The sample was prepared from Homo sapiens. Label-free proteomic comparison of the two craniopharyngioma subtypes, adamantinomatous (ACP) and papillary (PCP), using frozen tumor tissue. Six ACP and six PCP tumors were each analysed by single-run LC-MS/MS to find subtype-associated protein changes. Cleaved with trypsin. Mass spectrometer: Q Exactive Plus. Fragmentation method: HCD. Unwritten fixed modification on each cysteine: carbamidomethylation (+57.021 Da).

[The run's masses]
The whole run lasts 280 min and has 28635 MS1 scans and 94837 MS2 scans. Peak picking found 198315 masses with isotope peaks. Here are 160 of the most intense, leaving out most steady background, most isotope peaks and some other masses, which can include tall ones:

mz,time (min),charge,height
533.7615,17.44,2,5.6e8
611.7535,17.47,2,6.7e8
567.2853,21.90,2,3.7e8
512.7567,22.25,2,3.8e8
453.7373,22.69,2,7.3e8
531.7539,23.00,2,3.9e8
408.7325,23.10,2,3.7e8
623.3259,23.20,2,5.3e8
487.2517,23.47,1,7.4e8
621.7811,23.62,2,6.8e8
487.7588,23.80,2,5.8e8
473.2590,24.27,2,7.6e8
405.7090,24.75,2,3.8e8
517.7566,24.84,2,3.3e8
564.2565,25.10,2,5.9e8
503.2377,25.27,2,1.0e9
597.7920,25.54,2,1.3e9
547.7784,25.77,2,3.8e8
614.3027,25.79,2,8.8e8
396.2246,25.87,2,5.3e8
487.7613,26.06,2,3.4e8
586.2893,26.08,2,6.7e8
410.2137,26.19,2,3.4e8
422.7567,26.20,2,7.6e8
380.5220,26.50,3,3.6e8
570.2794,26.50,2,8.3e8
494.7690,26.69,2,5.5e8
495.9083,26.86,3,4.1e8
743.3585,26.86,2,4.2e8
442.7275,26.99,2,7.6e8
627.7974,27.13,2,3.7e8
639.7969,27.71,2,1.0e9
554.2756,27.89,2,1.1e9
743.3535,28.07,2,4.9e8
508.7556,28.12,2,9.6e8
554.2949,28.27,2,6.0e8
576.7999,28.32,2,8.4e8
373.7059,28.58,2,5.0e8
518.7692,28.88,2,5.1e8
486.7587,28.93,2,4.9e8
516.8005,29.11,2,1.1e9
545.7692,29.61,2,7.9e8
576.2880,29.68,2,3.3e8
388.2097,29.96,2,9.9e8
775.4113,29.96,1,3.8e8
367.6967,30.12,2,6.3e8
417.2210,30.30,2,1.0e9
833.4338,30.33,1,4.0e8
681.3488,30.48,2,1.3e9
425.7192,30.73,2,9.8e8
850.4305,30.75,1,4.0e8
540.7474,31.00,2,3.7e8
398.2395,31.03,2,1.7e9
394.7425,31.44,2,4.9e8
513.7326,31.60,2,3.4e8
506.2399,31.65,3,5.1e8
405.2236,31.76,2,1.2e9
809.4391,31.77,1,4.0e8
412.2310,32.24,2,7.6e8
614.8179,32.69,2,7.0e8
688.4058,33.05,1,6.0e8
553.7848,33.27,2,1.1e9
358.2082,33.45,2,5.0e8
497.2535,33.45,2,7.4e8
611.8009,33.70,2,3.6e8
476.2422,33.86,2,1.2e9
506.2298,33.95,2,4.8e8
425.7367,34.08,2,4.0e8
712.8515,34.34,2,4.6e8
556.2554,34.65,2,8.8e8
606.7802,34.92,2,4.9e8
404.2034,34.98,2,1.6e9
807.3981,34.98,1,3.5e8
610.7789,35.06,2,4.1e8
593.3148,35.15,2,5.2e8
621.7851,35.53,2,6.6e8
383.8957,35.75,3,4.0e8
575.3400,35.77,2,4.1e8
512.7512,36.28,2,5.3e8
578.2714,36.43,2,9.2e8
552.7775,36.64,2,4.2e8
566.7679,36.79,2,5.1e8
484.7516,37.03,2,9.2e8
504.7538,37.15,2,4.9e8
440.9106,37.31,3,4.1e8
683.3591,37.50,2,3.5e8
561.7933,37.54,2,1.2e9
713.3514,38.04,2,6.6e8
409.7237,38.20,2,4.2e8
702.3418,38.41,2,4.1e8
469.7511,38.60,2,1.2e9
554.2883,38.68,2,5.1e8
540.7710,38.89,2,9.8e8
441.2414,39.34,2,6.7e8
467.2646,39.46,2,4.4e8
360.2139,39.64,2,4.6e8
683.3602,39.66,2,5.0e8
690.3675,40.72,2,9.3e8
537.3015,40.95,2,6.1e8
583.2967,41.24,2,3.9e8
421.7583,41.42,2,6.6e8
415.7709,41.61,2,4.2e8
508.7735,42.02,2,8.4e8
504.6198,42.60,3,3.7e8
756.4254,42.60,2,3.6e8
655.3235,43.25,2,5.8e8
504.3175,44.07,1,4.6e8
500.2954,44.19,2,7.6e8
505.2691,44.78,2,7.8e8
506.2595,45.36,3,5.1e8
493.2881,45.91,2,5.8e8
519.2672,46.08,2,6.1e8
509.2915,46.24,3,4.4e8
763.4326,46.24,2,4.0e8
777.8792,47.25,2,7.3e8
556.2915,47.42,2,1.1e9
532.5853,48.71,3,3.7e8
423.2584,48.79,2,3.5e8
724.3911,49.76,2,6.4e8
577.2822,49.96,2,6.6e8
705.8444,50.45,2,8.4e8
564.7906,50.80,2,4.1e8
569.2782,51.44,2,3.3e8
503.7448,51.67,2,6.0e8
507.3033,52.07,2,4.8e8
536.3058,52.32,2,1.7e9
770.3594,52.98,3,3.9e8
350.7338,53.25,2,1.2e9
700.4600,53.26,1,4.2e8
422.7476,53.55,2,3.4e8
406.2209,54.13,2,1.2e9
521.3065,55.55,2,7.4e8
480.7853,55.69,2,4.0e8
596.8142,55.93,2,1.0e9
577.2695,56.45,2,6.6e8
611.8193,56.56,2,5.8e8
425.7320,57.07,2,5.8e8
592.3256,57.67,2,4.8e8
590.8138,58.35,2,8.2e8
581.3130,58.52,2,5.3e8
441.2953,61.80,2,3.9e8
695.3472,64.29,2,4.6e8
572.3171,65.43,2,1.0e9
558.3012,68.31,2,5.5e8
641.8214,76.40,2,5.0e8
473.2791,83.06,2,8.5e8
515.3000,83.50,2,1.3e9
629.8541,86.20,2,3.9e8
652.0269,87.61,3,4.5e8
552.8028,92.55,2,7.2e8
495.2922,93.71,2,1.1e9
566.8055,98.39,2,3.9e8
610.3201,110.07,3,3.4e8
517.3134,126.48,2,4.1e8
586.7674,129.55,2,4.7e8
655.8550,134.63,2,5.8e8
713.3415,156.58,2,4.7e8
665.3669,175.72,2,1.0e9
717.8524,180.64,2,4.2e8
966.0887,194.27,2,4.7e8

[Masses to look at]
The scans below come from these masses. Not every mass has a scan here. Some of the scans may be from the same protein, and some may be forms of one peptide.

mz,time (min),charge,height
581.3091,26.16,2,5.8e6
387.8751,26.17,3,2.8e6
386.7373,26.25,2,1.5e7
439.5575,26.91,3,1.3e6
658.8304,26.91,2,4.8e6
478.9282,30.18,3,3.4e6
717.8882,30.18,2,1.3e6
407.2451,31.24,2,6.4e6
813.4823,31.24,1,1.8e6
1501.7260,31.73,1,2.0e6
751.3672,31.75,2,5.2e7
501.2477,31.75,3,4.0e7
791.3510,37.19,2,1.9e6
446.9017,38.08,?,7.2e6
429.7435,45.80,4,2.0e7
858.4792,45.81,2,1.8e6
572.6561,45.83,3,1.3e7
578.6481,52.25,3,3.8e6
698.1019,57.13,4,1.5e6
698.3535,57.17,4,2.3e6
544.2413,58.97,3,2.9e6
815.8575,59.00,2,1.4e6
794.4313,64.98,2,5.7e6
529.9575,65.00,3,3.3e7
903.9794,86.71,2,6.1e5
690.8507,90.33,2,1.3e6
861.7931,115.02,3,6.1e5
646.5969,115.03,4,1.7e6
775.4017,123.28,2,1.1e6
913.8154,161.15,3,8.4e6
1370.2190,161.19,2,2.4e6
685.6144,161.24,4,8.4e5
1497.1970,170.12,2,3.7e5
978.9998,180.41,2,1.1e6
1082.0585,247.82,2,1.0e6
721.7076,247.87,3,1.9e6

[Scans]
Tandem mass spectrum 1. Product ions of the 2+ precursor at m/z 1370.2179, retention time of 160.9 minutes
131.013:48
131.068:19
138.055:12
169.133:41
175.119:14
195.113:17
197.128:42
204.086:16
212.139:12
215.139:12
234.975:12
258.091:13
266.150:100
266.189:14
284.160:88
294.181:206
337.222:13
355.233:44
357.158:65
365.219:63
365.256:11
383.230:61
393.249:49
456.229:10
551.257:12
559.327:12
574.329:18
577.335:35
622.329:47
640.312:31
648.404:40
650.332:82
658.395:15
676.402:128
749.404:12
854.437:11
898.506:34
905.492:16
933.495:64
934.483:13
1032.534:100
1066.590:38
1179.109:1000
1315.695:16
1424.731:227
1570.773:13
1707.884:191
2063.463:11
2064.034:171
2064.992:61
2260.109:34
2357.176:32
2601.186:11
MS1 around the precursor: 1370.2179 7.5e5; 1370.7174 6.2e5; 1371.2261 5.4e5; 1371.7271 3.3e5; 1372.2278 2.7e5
Fragment matches: 169.133 -> a2 | 175.119 -> y1 | 195.113 -> PP internal | 197.128 -> b2 | 258.091 -> PC internal | 266.150 -> b3-H2O | 284.160 -> b3 | 294.181 -> VPP internal | 355.233 -> a4 | 357.158 -> VPC internal | 365.219 -> b4-H2O | 383.230 -> b4 | 393.249 -> VPPV internal | 456.229 -> VPCV internal | 559.327 -> b6-H2O | 574.329 -> y5 | 577.335 -> b6 | 640.312 -> PCVPSV internal | 648.404 -> a7 | 650.332 -> PPVPCV internal | 658.395 -> b7-H2O | 676.402 -> b7 | 854.437 -> y16++ | 898.506 -> y8 | 905.492 -> a9 | 933.495 -> b9 | 1032.534 -> y19++ | 1066.590 -> y10 | 1179.109 -> y22++ | 1315.695 -> b13 | 1424.731 -> y13 | 1707.884 -> y16 | 2064.034 -> y19 | 2357.176 -> y22
Interpretation: VPSVPPVPCVPSVPCTPAPQVGTQIR (confidence 90%)
Source protein: Keratin, type I cuticular Ha6 (KRT36, O76013) (or a close relative)

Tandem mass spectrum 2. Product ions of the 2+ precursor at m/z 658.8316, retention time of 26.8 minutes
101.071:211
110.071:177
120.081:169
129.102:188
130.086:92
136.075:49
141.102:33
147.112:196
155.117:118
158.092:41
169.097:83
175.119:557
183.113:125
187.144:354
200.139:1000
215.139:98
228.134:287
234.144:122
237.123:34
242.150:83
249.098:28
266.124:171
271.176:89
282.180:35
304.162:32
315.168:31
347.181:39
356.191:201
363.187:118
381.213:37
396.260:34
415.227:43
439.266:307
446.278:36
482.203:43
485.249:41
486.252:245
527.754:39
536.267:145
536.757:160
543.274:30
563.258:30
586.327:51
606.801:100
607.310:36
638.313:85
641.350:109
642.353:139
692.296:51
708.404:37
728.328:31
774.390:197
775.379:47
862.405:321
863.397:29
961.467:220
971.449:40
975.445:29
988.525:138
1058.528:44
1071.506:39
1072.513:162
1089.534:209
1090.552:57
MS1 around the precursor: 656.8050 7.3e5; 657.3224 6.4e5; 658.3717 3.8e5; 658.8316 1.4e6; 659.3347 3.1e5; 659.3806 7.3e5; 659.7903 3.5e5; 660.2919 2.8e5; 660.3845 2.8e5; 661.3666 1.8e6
Fragment matches: 101.071 -> Imm-Q | 110.071 -> Imm-H | 120.081 -> Imm-F | 129.102 -> y1-H2O | 130.086 -> y1-NH3 | 147.112 -> y1 | 200.139 -> a2 | 228.134 -> b2 | 234.144 -> y2 | 242.150 -> IQ internal | 266.124 -> HQ internal | 315.168 -> QVS internal | 356.191 -> b3 | 381.213 -> y3 | 536.267 -> y9-H2O++ | 536.757 -> y9-NH3++ | 638.313 -> y5 | 775.379 -> y6 | 862.405 -> y7 | 961.467 -> y8 | 1071.506 -> y9-H2O | 1072.513 -> y9-NH3 | 1089.534 -> y9
Interpretation: NIQVSHQEFSK (confidence 99%)
Source protein: Programmed cell death 6-interacting protein (PDCD6IP, Q8WUM4)

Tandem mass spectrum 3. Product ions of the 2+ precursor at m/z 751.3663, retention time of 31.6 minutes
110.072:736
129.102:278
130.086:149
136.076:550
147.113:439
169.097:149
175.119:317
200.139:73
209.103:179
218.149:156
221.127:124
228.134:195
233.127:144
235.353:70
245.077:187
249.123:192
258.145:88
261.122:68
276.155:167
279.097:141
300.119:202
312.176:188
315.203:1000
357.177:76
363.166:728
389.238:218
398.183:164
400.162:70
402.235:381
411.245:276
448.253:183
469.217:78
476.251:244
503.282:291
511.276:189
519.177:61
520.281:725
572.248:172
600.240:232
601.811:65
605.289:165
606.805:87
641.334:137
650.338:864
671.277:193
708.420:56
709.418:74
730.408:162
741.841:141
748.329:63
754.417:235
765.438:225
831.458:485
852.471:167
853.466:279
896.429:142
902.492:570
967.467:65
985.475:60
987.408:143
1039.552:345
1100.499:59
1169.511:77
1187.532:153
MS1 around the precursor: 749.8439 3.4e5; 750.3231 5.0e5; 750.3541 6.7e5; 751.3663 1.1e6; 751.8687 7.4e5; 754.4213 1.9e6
Fragment matches: 110.072 -> Imm-H | 129.102 -> y1-H2O | 130.086 -> y1-NH3 | 136.076 -> Imm-Y | 147.113 -> y1 | 169.097 -> PA internal | 200.139 -> y2-H2O | 209.103 -> HA internal | 218.149 -> y2 | 233.127 -> PY-CO internal | 261.122 -> PY internal | 300.119 -> b3 | 315.203 -> y3 | 398.183 -> PYH internal | 402.235 -> y4 | 469.217 -> PYHA internal | 511.276 -> y11-H2O++ | 520.281 -> y11++ | 572.248 -> a5 | 600.240 -> b5 | 601.811 -> y12++ | 641.334 -> y13-H2O++ | 650.338 -> y13++ | 671.277 -> b6 | 730.408 -> y8 | 831.458 -> y9 | 902.492 -> y10 | 987.408 -> b10 | 1039.552 -> y11 | 1100.499 -> b11 | 1169.511 -> b12-H2O | 1187.532 -> b12
Interpretation: SDPYHATSGALSPAK (confidence 99%)
Source protein: Gap junction alpha-1 protein (GJA1, P17302)

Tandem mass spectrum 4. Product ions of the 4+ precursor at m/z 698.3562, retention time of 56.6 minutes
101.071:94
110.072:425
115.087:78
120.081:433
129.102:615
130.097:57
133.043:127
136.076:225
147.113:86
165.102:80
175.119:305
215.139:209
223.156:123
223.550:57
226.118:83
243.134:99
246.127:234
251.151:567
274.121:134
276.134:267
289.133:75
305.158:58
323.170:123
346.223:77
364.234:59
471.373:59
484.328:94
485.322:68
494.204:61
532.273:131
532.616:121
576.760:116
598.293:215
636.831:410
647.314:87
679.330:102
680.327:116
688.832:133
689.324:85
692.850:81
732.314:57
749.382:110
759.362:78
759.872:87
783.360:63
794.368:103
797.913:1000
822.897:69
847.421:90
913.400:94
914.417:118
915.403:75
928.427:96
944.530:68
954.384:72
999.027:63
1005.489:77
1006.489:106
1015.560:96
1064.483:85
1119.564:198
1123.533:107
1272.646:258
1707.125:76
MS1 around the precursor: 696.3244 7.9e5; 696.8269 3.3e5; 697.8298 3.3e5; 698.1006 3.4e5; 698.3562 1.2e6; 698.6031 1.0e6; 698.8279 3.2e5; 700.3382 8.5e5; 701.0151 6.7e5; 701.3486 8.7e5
Fragment matches: 101.071 -> Imm-Q | 110.072 -> Imm-H | 133.043 -> Imm-C(cam) | 175.119 -> y1 | 215.139 -> LE-CO internal | 223.156 -> a2 | 226.118 -> PQ internal | 243.134 -> LE internal | 251.151 -> b2 | 289.133 -> CK internal | 323.170 -> PPQ internal | 346.223 -> b3-H2O | 364.234 -> b3 | 484.328 -> y4 | 532.273 -> y14+++ | 598.293 -> b10++ | 636.831 -> y11++ | 679.330 -> b6 | 749.382 -> y13++ | 759.362 -> b13++ | 794.368 -> b7 | 797.913 -> y14++ | 914.417 -> b16-H2O++ | 944.530 -> y8 | 954.384 -> b8 | 1015.560 -> y9 | 1064.483 -> b9-H2O | 1272.646 -> y11
Interpretation: HLLEGEDCKLPPQPCATACKPVIR with an M+1 precursor (confidence 99%)
Source protein: Keratin, type I cuticular Ha6 (KRT36, O76013) (or a close relative)

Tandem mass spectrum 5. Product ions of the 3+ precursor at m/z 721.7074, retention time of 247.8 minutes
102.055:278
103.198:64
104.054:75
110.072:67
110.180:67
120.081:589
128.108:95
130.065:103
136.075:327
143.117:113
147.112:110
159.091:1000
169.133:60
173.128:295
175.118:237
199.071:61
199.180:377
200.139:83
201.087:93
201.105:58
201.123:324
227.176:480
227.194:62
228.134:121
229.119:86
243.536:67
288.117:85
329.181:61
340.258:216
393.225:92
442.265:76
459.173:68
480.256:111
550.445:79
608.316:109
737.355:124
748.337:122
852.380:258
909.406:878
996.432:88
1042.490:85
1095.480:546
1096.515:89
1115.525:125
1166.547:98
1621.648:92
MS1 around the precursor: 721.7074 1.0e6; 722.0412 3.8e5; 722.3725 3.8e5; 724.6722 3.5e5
Fragment matches: 102.055 -> Imm-E | 120.081 -> Imm-F | 159.091 -> Imm-W | 175.118 -> y1 | 199.180 -> a2 | 201.123 -> VE-CO internal | 227.176 -> b2 | 229.119 -> VE internal | 288.117 -> ESA internal | 329.181 -> GTAV internal | 340.258 -> b3 | 393.225 -> y3 | 480.256 -> y4 | 608.316 -> y5 | 737.355 -> y6 | 852.380 -> y7 | 909.406 -> y8 | 1095.480 -> y9
Interpretation: ILLLGTAVESAWGDEQSAFR (confidence 99%)
Source protein: Gap junction alpha-1 protein (GJA1, P17302)

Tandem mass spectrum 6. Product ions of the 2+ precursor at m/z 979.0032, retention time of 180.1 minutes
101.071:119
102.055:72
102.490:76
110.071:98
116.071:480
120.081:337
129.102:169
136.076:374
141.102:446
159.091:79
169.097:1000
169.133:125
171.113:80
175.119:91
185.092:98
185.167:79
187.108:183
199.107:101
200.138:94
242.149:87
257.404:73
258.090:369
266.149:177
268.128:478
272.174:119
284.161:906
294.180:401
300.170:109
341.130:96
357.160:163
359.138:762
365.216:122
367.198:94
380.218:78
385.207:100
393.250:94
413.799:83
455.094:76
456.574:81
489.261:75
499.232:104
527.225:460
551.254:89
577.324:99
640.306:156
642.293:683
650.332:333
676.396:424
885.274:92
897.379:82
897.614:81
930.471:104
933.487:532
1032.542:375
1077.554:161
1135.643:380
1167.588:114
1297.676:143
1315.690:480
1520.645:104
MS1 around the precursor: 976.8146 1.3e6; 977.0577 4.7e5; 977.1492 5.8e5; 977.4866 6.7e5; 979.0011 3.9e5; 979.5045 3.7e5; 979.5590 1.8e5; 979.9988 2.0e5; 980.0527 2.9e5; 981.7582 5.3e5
Compared with scan 1, this peptide measures about 782.43 Da lighter. Recurring here: scan 1's b3, b6, b7, b9 and b13. Shifted by that mass: scan 1's y13 to 642.293 (y6 here).
Fragment matches: 116.071 -> y1 | 169.097 -> y2-H2O | 169.133 -> a2 | 187.108 -> y2 | 266.149 -> b3-H2O | 284.161 -> b3 | 294.180 -> VPP internal | 341.130 -> PCT-H2O internal | 357.160 -> VPC internal | 359.138 -> PCT internal | 365.216 -> b4-H2O | 367.198 -> y4-H2O | 385.207 -> y4 | 393.250 -> VPPV internal | 527.225 -> y5-H2O | 577.324 -> b6 | 642.293 -> y6 | 650.332 -> PPVPCV internal | 676.396 -> b7 | 933.487 -> b9 | 1032.542 -> b10 | 1297.676 -> b13-H2O | 1315.690 -> b13
Interpretation: VPSVPPVPCVPSVPCTPAP (confidence 99%)
Source protein: Keratin, type I cuticular Ha6 (KRT36, O76013) (or a close relative)

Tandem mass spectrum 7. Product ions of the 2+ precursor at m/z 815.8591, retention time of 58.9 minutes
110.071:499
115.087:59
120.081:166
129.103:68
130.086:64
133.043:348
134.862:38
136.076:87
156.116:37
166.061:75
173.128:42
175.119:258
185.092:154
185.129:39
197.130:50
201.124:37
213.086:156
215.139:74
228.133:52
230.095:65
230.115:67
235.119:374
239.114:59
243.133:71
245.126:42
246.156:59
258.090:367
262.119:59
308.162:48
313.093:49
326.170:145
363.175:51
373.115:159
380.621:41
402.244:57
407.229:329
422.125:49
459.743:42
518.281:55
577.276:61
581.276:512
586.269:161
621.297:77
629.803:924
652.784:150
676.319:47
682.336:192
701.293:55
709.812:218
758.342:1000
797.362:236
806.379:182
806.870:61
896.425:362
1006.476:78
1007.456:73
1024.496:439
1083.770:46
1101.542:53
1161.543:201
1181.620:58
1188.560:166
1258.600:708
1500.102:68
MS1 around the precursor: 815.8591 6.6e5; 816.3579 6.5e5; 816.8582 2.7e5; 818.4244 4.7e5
Fragment matches: 110.071 -> Imm-H | 120.081 -> Imm-F | 133.043 -> Imm-C(cam) | 173.128 -> LS-CO internal | 175.119 -> y1 | 185.092 -> a2 | 201.124 -> LS internal | 213.086 -> b2 | 228.133 -> QV internal | 230.095 -> PC-CO internal | 235.119 -> PH internal | 245.126 -> y2-NH3 | 258.090 -> PC internal | 363.175 -> PHQ internal | 373.115 -> b3 | 577.276 -> PHQVD internal | 581.276 -> y9++ | 621.297 -> y10-NH3++ | 629.803 -> y10++ | 682.336 -> y5 | 701.293 -> y11-NH3++ | 709.812 -> y11++ | 758.342 -> y12++ | 797.362 -> y6 | 896.425 -> y7 | 1006.476 -> y8-H2O | 1007.456 -> y8-NH3 | 1024.496 -> y8 | 1161.543 -> y9 | 1258.600 -> y10
Interpretation: DPCPHQVDCFLSR (confidence 99%)
Source protein: Gap junction alpha-1 protein (GJA1, P17302)

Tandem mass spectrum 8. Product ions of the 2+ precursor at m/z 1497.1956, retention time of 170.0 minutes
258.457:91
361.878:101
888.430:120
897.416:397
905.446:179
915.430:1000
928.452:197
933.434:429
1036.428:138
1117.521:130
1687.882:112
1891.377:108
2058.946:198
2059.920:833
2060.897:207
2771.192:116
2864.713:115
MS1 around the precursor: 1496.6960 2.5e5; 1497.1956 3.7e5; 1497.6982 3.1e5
Fragment matches: 905.446 -> y15++ | 915.430 -> y7-H2O | 933.434 -> y7 | 1036.428 -> b9 | 2059.920 -> b18
Interpretation: LVYANECAN(+0.98)FTTNVSARFWLSDCPR with an M+1 precursor (confidence 20%) or LVYANECANFTTNVSARFWLSDCPR with an M+2 precursor (confidence 10%) or LVYAN(+0.98)ECANFTTNVSARFWLSDCPR with an M+1 precursor (confidence 5%)
Source protein: Ankyrin-1 (ANK1, P16157), if the peptide is right

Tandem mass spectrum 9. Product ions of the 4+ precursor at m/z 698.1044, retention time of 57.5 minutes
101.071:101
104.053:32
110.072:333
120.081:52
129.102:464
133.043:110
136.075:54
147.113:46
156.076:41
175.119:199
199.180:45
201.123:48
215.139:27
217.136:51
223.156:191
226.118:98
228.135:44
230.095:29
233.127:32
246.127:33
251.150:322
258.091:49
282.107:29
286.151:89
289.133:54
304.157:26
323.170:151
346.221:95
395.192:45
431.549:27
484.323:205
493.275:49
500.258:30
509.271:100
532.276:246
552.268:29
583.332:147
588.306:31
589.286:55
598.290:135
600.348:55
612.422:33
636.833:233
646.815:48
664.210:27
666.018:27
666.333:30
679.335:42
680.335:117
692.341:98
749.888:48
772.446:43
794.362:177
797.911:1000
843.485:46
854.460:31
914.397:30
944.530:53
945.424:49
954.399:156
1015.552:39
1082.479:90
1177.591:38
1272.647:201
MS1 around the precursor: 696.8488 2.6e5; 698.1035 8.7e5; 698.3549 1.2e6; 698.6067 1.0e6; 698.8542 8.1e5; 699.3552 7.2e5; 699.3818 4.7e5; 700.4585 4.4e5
Fragment matches: 101.071 -> Imm-Q | 110.072 -> Imm-H | 133.043 -> Imm-C(cam) | 175.119 -> y1 | 223.156 -> a2 | 226.118 -> PQ internal | 230.095 -> PC-CO internal | 251.150 -> b2 | 258.091 -> PC internal | 289.133 -> CK internal | 323.170 -> PPQ internal | 346.221 -> b3-H2O | 431.549 -> b11+++ | 484.323 -> y4 | 493.275 -> b4 | 532.276 -> y14+++ | 588.306 -> y10++ | 589.286 -> b10-H2O++ | 598.290 -> b10++ | 612.422 -> y5 | 636.833 -> y11++ | 646.815 -> b11++ | 666.018 -> y17+++ | 679.335 -> b6 | 692.341 -> y12-NH3++ | 772.446 -> y6 | 794.362 -> b7 | 797.911 -> y14++ | 843.485 -> y7 | 854.460 -> y15++ | 944.530 -> y8 | 954.399 -> b8 | 1015.552 -> y9 | 1082.479 -> b9 | 1272.647 -> y11
Interpretation: HLLEGEDCKLPPQPCATACKPVIR (confidence 99%)
Source protein: Keratin, type I cuticular Ha6 (KRT36, O76013) (or a close relative)

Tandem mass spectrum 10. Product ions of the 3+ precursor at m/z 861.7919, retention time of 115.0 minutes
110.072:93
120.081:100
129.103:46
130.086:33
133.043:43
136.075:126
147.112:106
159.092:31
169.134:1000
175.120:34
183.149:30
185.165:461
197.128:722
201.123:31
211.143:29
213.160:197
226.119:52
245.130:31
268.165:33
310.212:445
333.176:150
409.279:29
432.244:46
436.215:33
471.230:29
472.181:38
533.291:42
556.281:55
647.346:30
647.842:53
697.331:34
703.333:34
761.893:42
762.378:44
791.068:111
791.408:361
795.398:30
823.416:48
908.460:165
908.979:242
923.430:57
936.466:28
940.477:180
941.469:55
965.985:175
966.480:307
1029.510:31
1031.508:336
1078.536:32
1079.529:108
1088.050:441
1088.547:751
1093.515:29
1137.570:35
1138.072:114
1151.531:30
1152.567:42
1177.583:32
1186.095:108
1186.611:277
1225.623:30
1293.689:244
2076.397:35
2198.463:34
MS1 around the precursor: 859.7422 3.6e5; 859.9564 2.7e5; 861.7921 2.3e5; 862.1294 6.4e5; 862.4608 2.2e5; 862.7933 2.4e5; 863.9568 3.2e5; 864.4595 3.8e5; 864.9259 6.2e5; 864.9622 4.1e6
Fragment matches: 110.072 -> Imm-H | 120.081 -> Imm-F | 129.103 -> y1-H2O | 130.086 -> y1-NH3 | 136.075 -> Imm-Y | 147.112 -> y1 | 169.134 -> PV-CO internal | 183.149 -> LP-CO internal | 185.165 -> a2 | 197.128 -> PV internal | 201.123 -> TV internal | 211.143 -> LP internal | 213.160 -> b2 | 226.119 -> PQ internal | 245.130 -> LM internal | 310.212 -> b3 | 333.176 -> y3 | 409.279 -> b4 | 432.244 -> y4 | 533.291 -> y5 | 556.281 -> PVLMD internal | 647.346 -> y11++ | 823.416 -> y14++ | 908.460 -> y16++ | 940.477 -> y8 | 965.985 -> y17++ | 966.480 -> y17++ isotope | 1031.508 -> y18++ | 1079.529 -> y19-NH3++ | 1088.050 -> y19++ | 1088.547 -> y19++ isotope | 1137.570 -> y20++ | 1177.583 -> y21-NH3++ | 1186.095 -> y21++ | 1293.689 -> y11
Interpretation: VLPVLMDGIQSHPQKPFYTVGEK (confidence 99%)
Source protein: Complement component C7 (C7, P10643)

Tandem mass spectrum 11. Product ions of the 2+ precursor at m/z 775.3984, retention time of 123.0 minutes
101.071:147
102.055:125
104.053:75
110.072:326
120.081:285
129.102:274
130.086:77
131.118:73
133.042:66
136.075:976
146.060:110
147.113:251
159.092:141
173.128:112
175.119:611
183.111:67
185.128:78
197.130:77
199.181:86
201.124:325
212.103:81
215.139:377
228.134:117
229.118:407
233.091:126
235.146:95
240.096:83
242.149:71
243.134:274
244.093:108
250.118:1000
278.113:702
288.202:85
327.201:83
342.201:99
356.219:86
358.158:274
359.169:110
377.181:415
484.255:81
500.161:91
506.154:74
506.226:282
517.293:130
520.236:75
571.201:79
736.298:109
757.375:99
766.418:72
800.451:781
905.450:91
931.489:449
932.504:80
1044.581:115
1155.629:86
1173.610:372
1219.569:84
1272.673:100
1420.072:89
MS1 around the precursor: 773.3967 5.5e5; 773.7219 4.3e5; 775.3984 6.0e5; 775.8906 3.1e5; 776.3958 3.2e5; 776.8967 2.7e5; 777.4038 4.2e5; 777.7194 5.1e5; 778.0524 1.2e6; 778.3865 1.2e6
Fragment matches: 102.055 -> Imm-E | 104.053 -> Imm-M | 129.102 -> y1-H2O | 130.086 -> y1-NH3 | 136.075 -> Imm-Y | 147.113 -> y1 | 201.124 -> VE-CO internal | 215.139 -> EI-CO internal | 229.118 -> VE internal | 243.134 -> EI internal | 250.118 -> a2 | 278.113 -> b2 | 342.201 -> VEI internal | 359.169 -> b3-H2O | 377.181 -> b3 | 506.226 -> b4 | 517.293 -> y5 | 800.451 -> y8 | 931.489 -> y9 | 1044.581 -> y10 | 1155.629 -> y11-H2O | 1173.610 -> y11 | 1272.673 -> y12
Interpretation: NYVEIMPSVAEGIK (confidence 99%)
Source protein: Protein Wnt-3a (WNT3A, P56704)

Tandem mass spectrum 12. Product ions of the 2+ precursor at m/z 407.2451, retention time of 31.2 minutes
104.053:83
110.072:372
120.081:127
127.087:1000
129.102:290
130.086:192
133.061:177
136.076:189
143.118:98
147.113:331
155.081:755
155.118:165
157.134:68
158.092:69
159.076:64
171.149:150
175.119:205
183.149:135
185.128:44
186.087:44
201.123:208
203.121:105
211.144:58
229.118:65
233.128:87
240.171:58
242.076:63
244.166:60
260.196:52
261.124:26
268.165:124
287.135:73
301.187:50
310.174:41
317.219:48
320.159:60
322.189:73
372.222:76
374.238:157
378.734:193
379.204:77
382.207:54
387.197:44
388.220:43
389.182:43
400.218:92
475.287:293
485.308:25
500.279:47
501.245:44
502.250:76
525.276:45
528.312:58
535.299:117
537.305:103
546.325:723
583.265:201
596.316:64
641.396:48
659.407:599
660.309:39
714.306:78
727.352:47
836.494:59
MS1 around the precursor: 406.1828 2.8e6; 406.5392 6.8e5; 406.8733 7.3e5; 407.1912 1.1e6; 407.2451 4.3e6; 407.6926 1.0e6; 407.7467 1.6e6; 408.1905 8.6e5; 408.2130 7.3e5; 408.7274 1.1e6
Fragment matches: 127.087 -> a2 | 129.102 -> y1-H2O | 130.086 -> y1-NH3 | 147.113 -> y1 | 155.081 -> b2 | 157.134 -> LA-CO internal | 159.076 -> TG internal | 183.149 -> PL-CO internal | 185.128 -> LA internal | 211.144 -> PL internal | 240.171 -> a3 | 260.196 -> y2 | 268.165 -> b3 | 287.135 -> ATGG internal | 317.219 -> y3 | 374.238 -> y4 | 378.734 -> y8++ | 475.287 -> y5 | 528.312 -> y6-H2O | 546.325 -> y6 | 641.396 -> y7-H2O | 659.407 -> y7
Interpretation: GPLATGGIK (confidence 99%)
Source protein: Translation machinery-associated protein 7B (TMA7B, A0A024R1R8) (or a close relative)

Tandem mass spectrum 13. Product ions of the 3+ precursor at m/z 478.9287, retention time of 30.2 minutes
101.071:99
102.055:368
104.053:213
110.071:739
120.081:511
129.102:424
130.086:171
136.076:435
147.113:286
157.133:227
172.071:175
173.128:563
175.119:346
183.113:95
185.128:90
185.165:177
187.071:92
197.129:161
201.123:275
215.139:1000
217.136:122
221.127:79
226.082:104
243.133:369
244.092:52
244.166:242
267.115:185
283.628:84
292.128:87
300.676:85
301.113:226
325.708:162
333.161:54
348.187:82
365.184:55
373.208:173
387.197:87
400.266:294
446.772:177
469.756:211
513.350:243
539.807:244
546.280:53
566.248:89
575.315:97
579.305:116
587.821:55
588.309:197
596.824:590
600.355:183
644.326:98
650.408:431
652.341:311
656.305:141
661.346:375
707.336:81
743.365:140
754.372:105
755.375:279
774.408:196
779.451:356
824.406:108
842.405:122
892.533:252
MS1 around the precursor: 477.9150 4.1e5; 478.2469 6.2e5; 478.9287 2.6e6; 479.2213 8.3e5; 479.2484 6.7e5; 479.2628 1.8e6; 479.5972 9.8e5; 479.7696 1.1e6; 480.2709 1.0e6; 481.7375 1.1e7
Fragment matches: 102.055 -> Imm-E | 110.071 -> Imm-H | 129.102 -> y1-H2O | 130.086 -> y1-NH3 | 147.113 -> y1 | 172.071 -> NG internal | 187.071 -> GE internal | 215.139 -> a2 | 226.082 -> EN-H2O internal | 243.133 -> b2 | 244.092 -> EN internal | 244.166 -> y2 | 301.113 -> ENG internal | 325.708 -> y5++ | 400.266 -> y3 | 446.772 -> y7++ | 513.350 -> y4 | 539.807 -> y9++ | 587.821 -> y10-H2O++ | 588.309 -> y10-NH3++ | 596.824 -> y10++ | 650.408 -> y5 | 652.341 -> y11-H2O++ | 661.346 -> y11++ | 779.451 -> y6 | 892.533 -> y7
Interpretation: LENGELEHIRPK (confidence 99%)
Source protein: Platelet-activating factor acetylhydrolase IB subunit alpha1 (PAFAH1B3, Q15102)

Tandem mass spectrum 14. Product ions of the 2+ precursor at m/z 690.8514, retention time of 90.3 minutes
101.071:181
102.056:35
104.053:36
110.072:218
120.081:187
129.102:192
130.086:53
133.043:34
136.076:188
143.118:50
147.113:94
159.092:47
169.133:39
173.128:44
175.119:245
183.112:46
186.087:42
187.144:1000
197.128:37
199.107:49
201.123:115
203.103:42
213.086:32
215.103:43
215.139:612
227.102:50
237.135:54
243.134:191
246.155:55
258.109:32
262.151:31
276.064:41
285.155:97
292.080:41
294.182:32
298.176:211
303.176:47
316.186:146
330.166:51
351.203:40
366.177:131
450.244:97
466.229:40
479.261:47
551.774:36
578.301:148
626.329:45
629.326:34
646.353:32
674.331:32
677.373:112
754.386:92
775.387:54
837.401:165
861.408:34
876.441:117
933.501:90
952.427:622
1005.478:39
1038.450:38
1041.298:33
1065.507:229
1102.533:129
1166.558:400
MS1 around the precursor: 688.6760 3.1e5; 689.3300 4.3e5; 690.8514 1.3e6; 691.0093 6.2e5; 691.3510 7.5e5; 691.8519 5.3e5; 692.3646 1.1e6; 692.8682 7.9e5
Fragment matches: 101.071 -> Imm-Q | 120.081 -> Imm-F | 133.043 -> Imm-C(cam) | 175.119 -> y1 | 187.144 -> a2 | 197.128 -> b2-H2O | 215.139 -> b2 | 276.064 -> DC internal | 298.176 -> b3-H2O | 303.176 -> y2 | 316.186 -> b3 | 330.166 -> TID internal | 450.244 -> y3 | 578.301 -> y4 | 677.373 -> y5 | 837.401 -> y6 | 952.427 -> y7 | 1065.507 -> y8 | 1166.558 -> y9
Interpretation: TLTIDCVQFQR (confidence 99%)
Source protein: Carnitine O-palmitoyltransferase 2, mitochondrial (CPT2, P23786)

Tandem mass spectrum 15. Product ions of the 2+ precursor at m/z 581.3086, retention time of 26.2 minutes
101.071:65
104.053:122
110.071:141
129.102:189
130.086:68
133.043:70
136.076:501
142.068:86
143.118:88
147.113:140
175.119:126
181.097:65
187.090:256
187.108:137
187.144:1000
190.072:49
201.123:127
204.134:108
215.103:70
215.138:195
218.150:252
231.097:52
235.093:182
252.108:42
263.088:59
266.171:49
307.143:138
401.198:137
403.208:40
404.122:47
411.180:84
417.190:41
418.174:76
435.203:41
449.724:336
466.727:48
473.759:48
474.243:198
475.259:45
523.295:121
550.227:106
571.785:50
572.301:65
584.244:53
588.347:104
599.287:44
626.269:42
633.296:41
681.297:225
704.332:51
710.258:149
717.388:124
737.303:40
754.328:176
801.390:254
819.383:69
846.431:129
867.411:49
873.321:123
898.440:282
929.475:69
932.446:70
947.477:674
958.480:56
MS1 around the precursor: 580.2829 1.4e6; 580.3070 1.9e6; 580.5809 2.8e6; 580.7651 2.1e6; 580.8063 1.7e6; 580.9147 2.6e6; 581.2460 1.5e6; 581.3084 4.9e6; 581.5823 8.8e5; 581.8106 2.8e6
Fragment matches: 129.102 -> y1-H2O | 130.086 -> y1-NH3 | 147.113 -> y1 | 187.108 -> y2-NH3 | 187.144 -> a2 | 204.134 -> y2 | 215.138 -> b2 | 474.243 -> y8++ | 475.259 -> y4 | 572.301 -> precursor-H2O++ | 588.347 -> y5 | 717.388 -> y6 | 846.431 -> y7 | 929.475 -> y8-H2O | 947.477 -> y8 | 958.480 -> b8
Interpretation: TITEEIRDGK (confidence 99%)
Source protein: Keratin, type I cuticular Ha6 (KRT36, O76013) (or a close relative)
Further peaks fit a co-eluting peptide: CIHNTAGIYCDQCK (3+, m/z 580.58): 307.143 -> y2 | 411.180 -> b3 | 435.203 -> y3 | 550.227 -> y4 | 626.269 -> b5 | 710.258 -> y5 | 754.328 -> b7 | 867.411 -> b8 | 873.321 -> y6

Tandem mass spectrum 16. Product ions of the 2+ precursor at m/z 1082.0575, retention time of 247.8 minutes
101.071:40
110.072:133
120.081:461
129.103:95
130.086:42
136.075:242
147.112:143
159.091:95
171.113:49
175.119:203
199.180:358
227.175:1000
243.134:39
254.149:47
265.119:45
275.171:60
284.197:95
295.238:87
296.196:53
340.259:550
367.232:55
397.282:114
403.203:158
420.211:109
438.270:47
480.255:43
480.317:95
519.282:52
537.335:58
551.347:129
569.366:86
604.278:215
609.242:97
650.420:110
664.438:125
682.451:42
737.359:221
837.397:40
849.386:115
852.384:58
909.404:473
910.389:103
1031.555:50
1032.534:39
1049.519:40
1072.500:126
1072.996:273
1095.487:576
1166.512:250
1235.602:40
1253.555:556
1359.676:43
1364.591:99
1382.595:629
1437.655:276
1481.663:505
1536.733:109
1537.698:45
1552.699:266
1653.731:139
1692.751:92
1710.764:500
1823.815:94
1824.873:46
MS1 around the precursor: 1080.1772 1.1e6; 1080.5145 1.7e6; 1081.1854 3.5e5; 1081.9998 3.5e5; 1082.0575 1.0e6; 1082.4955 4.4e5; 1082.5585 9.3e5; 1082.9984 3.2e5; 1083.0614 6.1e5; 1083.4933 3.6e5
Same neutral mass as scan 5, at another charge and at about the same time. Recurring here: scan 5's b2, b3, y1, y4, y6, y7, y8 and y9.
Fragment matches: 101.071 -> Imm-Q | 120.081 -> Imm-F | 159.091 -> Imm-W | 171.113 -> LG internal | 175.119 -> y1 | 199.180 -> a2 | 227.175 -> b2 | 284.197 -> LLG internal | 340.259 -> b3 | 397.282 -> LLLG internal | 480.255 -> y4 | 664.438 -> b7-H2O | 682.451 -> b7 | 737.359 -> y6 | 852.384 -> y7 | 909.404 -> y8 | 1095.487 -> y9 | 1166.512 -> y10 | 1253.555 -> y11 | 1364.591 -> y12-H2O | 1382.595 -> y12 | 1481.663 -> y13 | 1552.699 -> y14 | 1692.751 -> y16-H2O | 1710.764 -> y16
Interpretation: ILLLGTAVESAWGDEQSAFR (confidence 99%)
Source protein: Gap junction alpha-1 protein (GJA1, P17302)

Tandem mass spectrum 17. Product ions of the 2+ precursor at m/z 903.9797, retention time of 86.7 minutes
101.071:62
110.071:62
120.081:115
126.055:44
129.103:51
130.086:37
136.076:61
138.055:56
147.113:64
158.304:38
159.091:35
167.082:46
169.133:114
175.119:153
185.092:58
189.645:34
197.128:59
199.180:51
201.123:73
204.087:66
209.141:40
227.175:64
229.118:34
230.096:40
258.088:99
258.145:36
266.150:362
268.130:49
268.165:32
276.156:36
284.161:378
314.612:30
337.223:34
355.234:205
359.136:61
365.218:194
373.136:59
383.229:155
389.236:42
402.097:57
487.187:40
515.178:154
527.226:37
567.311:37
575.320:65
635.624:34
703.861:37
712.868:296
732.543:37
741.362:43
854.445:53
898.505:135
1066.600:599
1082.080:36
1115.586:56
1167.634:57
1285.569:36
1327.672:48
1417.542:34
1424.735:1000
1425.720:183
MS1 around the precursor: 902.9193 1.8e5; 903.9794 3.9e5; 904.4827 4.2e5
Relative to scan 1, the neutral mass is about 932.48 Da lighter. Recurring here: that scan's b2, b3, b4, y1, y8, y10, y13 and y16++. Moved by the same mass, divided by the ion's charge: scan 1's y22++ to 712.868 (y13++ here).
Fragment matches: 101.071 -> Imm-Q | 167.082 -> PS-H2O internal | 169.133 -> a2 | 175.119 -> y1 | 185.092 -> PS internal | 197.128 -> b2 | 230.096 -> PC-CO internal | 258.088 -> PC internal | 258.145 -> VGT internal | 266.150 -> b3-H2O | 284.161 -> b3 | 355.234 -> a4 | 359.136 -> PCT internal | 365.218 -> b4-H2O | 383.229 -> b4 | 527.226 -> PCTPA internal | 575.320 -> y11-H2O++ | 703.861 -> y13-H2O++ | 712.868 -> y13++ | 741.362 -> b7 | 854.445 -> y16++ | 898.505 -> y8 | 1066.600 -> y10 | 1167.634 -> y11 | 1327.672 -> y12 | 1424.735 -> y13
Interpretation: VPSVPCTPAPQVGTQIR (confidence 99%)
Source protein: Keratin, type I cuticular Ha6 (KRT36, O76013) (or a close relative)

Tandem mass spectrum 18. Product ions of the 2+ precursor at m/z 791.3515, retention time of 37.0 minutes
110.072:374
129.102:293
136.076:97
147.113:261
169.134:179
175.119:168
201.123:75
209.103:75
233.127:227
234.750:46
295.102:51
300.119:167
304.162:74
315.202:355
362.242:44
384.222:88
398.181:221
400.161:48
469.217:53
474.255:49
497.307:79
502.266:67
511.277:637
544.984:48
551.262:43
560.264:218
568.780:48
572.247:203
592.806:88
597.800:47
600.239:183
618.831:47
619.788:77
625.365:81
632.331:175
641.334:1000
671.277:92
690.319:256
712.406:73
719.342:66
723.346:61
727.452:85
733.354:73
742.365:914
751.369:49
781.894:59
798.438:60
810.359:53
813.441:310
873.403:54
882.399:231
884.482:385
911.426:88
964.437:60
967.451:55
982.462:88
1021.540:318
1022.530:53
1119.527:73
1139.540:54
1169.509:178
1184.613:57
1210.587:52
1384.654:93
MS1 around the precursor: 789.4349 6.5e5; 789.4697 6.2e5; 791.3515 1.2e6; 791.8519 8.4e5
Compared with scan 3, the neutral mass is about 79.97 Da heavier. The peaks in common include that scan's b3, b5, b6, y1 and y3. Shifted by that mass, divided by the ion's charge: that scan's y9 to 911.426, y10 to 982.462, y11 to 1119.527, y11++ to 560.264, y13++ to 690.319.
Fragment matches: 110.072 -> Imm-H | 129.102 -> y1-H2O | 136.076 -> Imm-Y | 147.113 -> y1 | 201.123 -> y2-NH3 | 209.103 -> HA internal | 300.119 -> b3 | 315.202 -> y3 | 384.222 -> y4-H3PO4 | 398.181 -> PYH internal | 469.217 -> PYHA internal | 497.307 -> y5-H3PO4 | 511.277 -> y11-H3PO4++ | 551.262 -> y11-H2O++ | 560.264 -> y11++ | 572.247 -> a5 | 592.806 -> y12-H3PO4++ | 600.239 -> b5 | 625.365 -> y7-H3PO4 | 641.334 -> y13-H3PO4++ | 671.277 -> b6 | 690.319 -> y13++ | 712.406 -> y8-H3PO4 | 723.346 -> y7 | 742.365 -> precursor-H3PO4++ | 813.441 -> y9-H3PO4 | 884.482 -> y10-H3PO4 | 911.426 -> y9 | 964.437 -> y10-H2O | 982.462 -> y10 | 1021.540 -> y11-H3PO4 | 1119.527 -> y11 | 1169.509 -> b12-H3PO4 | 1184.613 -> y12-H3PO4
Interpretation: SDPYHATSGALS(+79.97)PAK (confidence 98%)
Source protein: Gap junction alpha-1 protein (GJA1, P17302)

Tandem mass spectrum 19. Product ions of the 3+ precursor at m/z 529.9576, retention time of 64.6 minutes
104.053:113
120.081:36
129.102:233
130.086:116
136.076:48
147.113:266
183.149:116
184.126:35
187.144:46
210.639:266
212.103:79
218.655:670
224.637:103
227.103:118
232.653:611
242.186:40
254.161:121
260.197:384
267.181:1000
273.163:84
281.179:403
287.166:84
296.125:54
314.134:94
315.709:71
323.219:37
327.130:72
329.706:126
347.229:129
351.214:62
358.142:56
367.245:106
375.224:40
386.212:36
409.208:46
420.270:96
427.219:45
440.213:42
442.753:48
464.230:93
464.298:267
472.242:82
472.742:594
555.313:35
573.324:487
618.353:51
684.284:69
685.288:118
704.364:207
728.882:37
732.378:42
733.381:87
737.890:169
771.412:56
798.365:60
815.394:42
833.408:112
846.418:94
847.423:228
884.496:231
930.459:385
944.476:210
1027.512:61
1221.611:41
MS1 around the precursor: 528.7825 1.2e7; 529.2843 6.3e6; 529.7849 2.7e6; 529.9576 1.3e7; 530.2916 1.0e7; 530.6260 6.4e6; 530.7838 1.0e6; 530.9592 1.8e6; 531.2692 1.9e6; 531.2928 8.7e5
Fragment matches: 104.053 -> Imm-M | 129.102 -> y1-H2O | 130.086 -> y1-NH3 | 147.113 -> y1 | 183.149 -> a2 | 184.126 -> b3++ | 227.103 -> PE internal | 232.653 -> b4++ | 242.186 -> y2-H2O | 254.161 -> PR internal | 260.197 -> y2 | 281.179 -> b5++ | 287.166 -> y5++ | 296.125 -> PES-H2O internal | 314.134 -> PES internal | 329.706 -> b6++ | 347.229 -> y3 | 351.214 -> PRP internal | 358.142 -> PEM internal | 367.245 -> b3 | 427.219 -> PESL internal | 442.753 -> b8++ | 464.298 -> b4 | 555.313 -> y5-H2O | 573.324 -> y5 | 704.364 -> y6 | 728.882 -> y13-H2O++ | 737.890 -> y13++ | 815.394 -> y7-H2O | 833.408 -> y7 | 884.496 -> b8 | 930.459 -> y8 | 1027.512 -> y9 | 1221.611 -> y11
Interpretation: LPRPPPPEMPESLK (confidence 99%)
Source protein: Isoform B of Solute carrier family 25 member 3 (SLC25A3, Q00325-2) (or a close relative)
Further peaks fit a co-eluting peptide: LPNDLEDLK (2+, m/z 528.78): 375.224 -> y3 | 440.213 -> b4 | 732.378 -> y6 | 846.418 -> y7

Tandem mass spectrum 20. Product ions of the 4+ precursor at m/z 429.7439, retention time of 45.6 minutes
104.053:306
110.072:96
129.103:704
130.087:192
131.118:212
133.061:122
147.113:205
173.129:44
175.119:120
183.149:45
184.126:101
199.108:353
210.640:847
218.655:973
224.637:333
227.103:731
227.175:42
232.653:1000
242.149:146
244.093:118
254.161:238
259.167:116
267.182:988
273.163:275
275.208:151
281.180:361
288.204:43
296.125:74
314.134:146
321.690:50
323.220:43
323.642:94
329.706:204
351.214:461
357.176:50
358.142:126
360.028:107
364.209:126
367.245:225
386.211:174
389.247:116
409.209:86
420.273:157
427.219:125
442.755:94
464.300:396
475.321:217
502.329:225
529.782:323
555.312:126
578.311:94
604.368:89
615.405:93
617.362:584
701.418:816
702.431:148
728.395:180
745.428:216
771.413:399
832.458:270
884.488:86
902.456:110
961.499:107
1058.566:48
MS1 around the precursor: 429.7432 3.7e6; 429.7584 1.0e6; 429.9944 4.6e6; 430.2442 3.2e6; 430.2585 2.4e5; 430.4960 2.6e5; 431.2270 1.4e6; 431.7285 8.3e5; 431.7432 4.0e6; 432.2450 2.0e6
Compared with scan 19, this peptide measures about 128.10 Da heavier. The peaks in common include scan 19's b3, b3++, b4, b4++, b5++, b6++, b8++ and y1. Shifted by that mass, divided by the ion's charge: that scan's y3 to 475.321 (y4 here), y5 to 701.418 (y6 here), y5++ to 351.214 (y6++ here), y6 to 832.458 (y7 here), y7 to 961.499 (y8 here).
Fragment matches: 104.053 -> Imm-M | 129.103 -> y1-H2O | 130.087 -> y1-NH3 | 147.113 -> y1 | 175.119 -> b3-H2O++ | 183.149 -> a2 | 184.126 -> b3++ | 232.653 -> b4++ | 275.208 -> y2 | 281.180 -> b5++ | 296.125 -> PES-H2O internal | 314.134 -> PES internal | 329.706 -> b6++ | 351.214 -> y6++ | 358.142 -> PEM internal | 367.245 -> b3 | 427.219 -> PESL internal | 442.755 -> b8++ | 464.300 -> b4 | 475.321 -> y4 | 529.782 -> y9++ | 555.312 -> PESLK internal | 578.311 -> y10++ | 604.368 -> y5 | 701.418 -> y6 | 832.458 -> y7 | 961.499 -> y8 | 1058.566 -> y9
Interpretation: LPRPPPPEMPESLKK (confidence 99%)
Source protein: Isoform B of Solute carrier family 25 member 3 (SLC25A3, Q00325-2) (or a close relative)

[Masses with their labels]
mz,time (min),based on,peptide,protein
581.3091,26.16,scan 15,TITEEIRDGK,KRT36 (or a close relative)
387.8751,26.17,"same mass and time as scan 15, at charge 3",TITEEIRDGK,KRT36 (or a close relative)
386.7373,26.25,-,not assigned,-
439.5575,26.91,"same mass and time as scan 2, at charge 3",NIQVSHQEFSK,PDCD6IP
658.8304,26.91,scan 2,NIQVSHQEFSK,PDCD6IP
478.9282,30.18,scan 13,LENGELEHIRPK,PAFAH1B3
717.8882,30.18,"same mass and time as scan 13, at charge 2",LENGELEHIRPK,PAFAH1B3
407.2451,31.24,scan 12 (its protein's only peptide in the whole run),GPLATGGIK,TMA7B (or a close relative) (rests on one peptide)
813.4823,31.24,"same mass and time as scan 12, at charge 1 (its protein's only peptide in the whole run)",GPLATGGIK,TMA7B (or a close relative) (rests on one peptide)
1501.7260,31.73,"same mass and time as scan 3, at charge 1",SDPYHATSGALSPAK,GJA1
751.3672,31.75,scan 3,SDPYHATSGALSPAK,GJA1
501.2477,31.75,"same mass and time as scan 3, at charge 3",SDPYHATSGALSPAK,GJA1
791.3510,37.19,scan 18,SDPYHATSGALS(+79.97)PAK,GJA1
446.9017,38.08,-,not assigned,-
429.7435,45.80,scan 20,LPRPPPPEMPESLKK,SLC25A3 (or a close relative)
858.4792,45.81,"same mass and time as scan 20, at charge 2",LPRPPPPEMPESLKK,SLC25A3 (or a close relative)
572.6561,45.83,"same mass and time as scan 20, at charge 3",LPRPPPPEMPESLKK,SLC25A3 (or a close relative)
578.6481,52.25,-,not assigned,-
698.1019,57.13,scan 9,HLLEGEDCKLPPQPCATACKPVIR,KRT36 (or a close relative)
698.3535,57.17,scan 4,HLLEGEDCKLPPQPCATACKPVIR with an M+1 precursor,KRT36 (or a close relative)
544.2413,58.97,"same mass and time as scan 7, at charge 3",DPCPHQVDCFLSR,GJA1
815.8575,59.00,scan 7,DPCPHQVDCFLSR,GJA1
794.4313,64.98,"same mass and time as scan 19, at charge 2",LPRPPPPEMPESLK,SLC25A3 (or a close relative)
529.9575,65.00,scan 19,LPRPPPPEMPESLK,SLC25A3 (or a close relative)
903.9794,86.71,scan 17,VPSVPCTPAPQVGTQIR,KRT36 (or a close relative)
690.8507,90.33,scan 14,TLTIDCVQFQR,CPT2
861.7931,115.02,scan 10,VLPVLMDGIQSHPQKPFYTVGEK,C7
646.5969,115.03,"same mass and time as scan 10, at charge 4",VLPVLMDGIQSHPQKPFYTVGEK,C7
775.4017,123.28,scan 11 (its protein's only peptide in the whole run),NYVEIMPSVAEGIK,WNT3A (rests on one peptide)
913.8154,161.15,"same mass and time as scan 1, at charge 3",VPSVPPVPCVPSVPCTPAPQVGTQIR,KRT36 (or a close relative)
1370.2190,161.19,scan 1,VPSVPPVPCVPSVPCTPAPQVGTQIR,KRT36 (or a close relative)
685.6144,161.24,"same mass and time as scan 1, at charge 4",VPSVPPVPCVPSVPCTPAPQVGTQIR,KRT36 (or a close relative)
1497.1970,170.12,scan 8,LVYANECAN(+0.98)FTTNVSARFWLSDCPR with an M+1 precursor (only a guess),"ANK1, if the peptide is right"
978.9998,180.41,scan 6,VPSVPPVPCVPSVPCTPAP,KRT36 (or a close relative)
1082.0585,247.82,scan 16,ILLLGTAVESAWGDEQSAFR,GJA1
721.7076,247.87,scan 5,ILLLGTAVESAWGDEQSAFR,GJA1

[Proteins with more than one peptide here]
- Scans 1, 4, 6, 9, 15 and 17: 5 peptides of Keratin, type I cuticular Ha6 (KRT36, O76013). These scans cover residues 395-454 of its 467 residues.
- Scans 3, 5, 7, 16 and 18: 3 peptides of Gap junction alpha-1 protein (GJA1, P17302). These scans cover residues 34-53, 190-202 and 244-258 of its 382 residues.
- Scans 19 and 20: 2 peptides of Isoform B of Solute carrier family 25 member 3 (SLC25A3, Q00325-2). These scans cover residues 341-355 of its 361 residues. Each could also come from a close relative.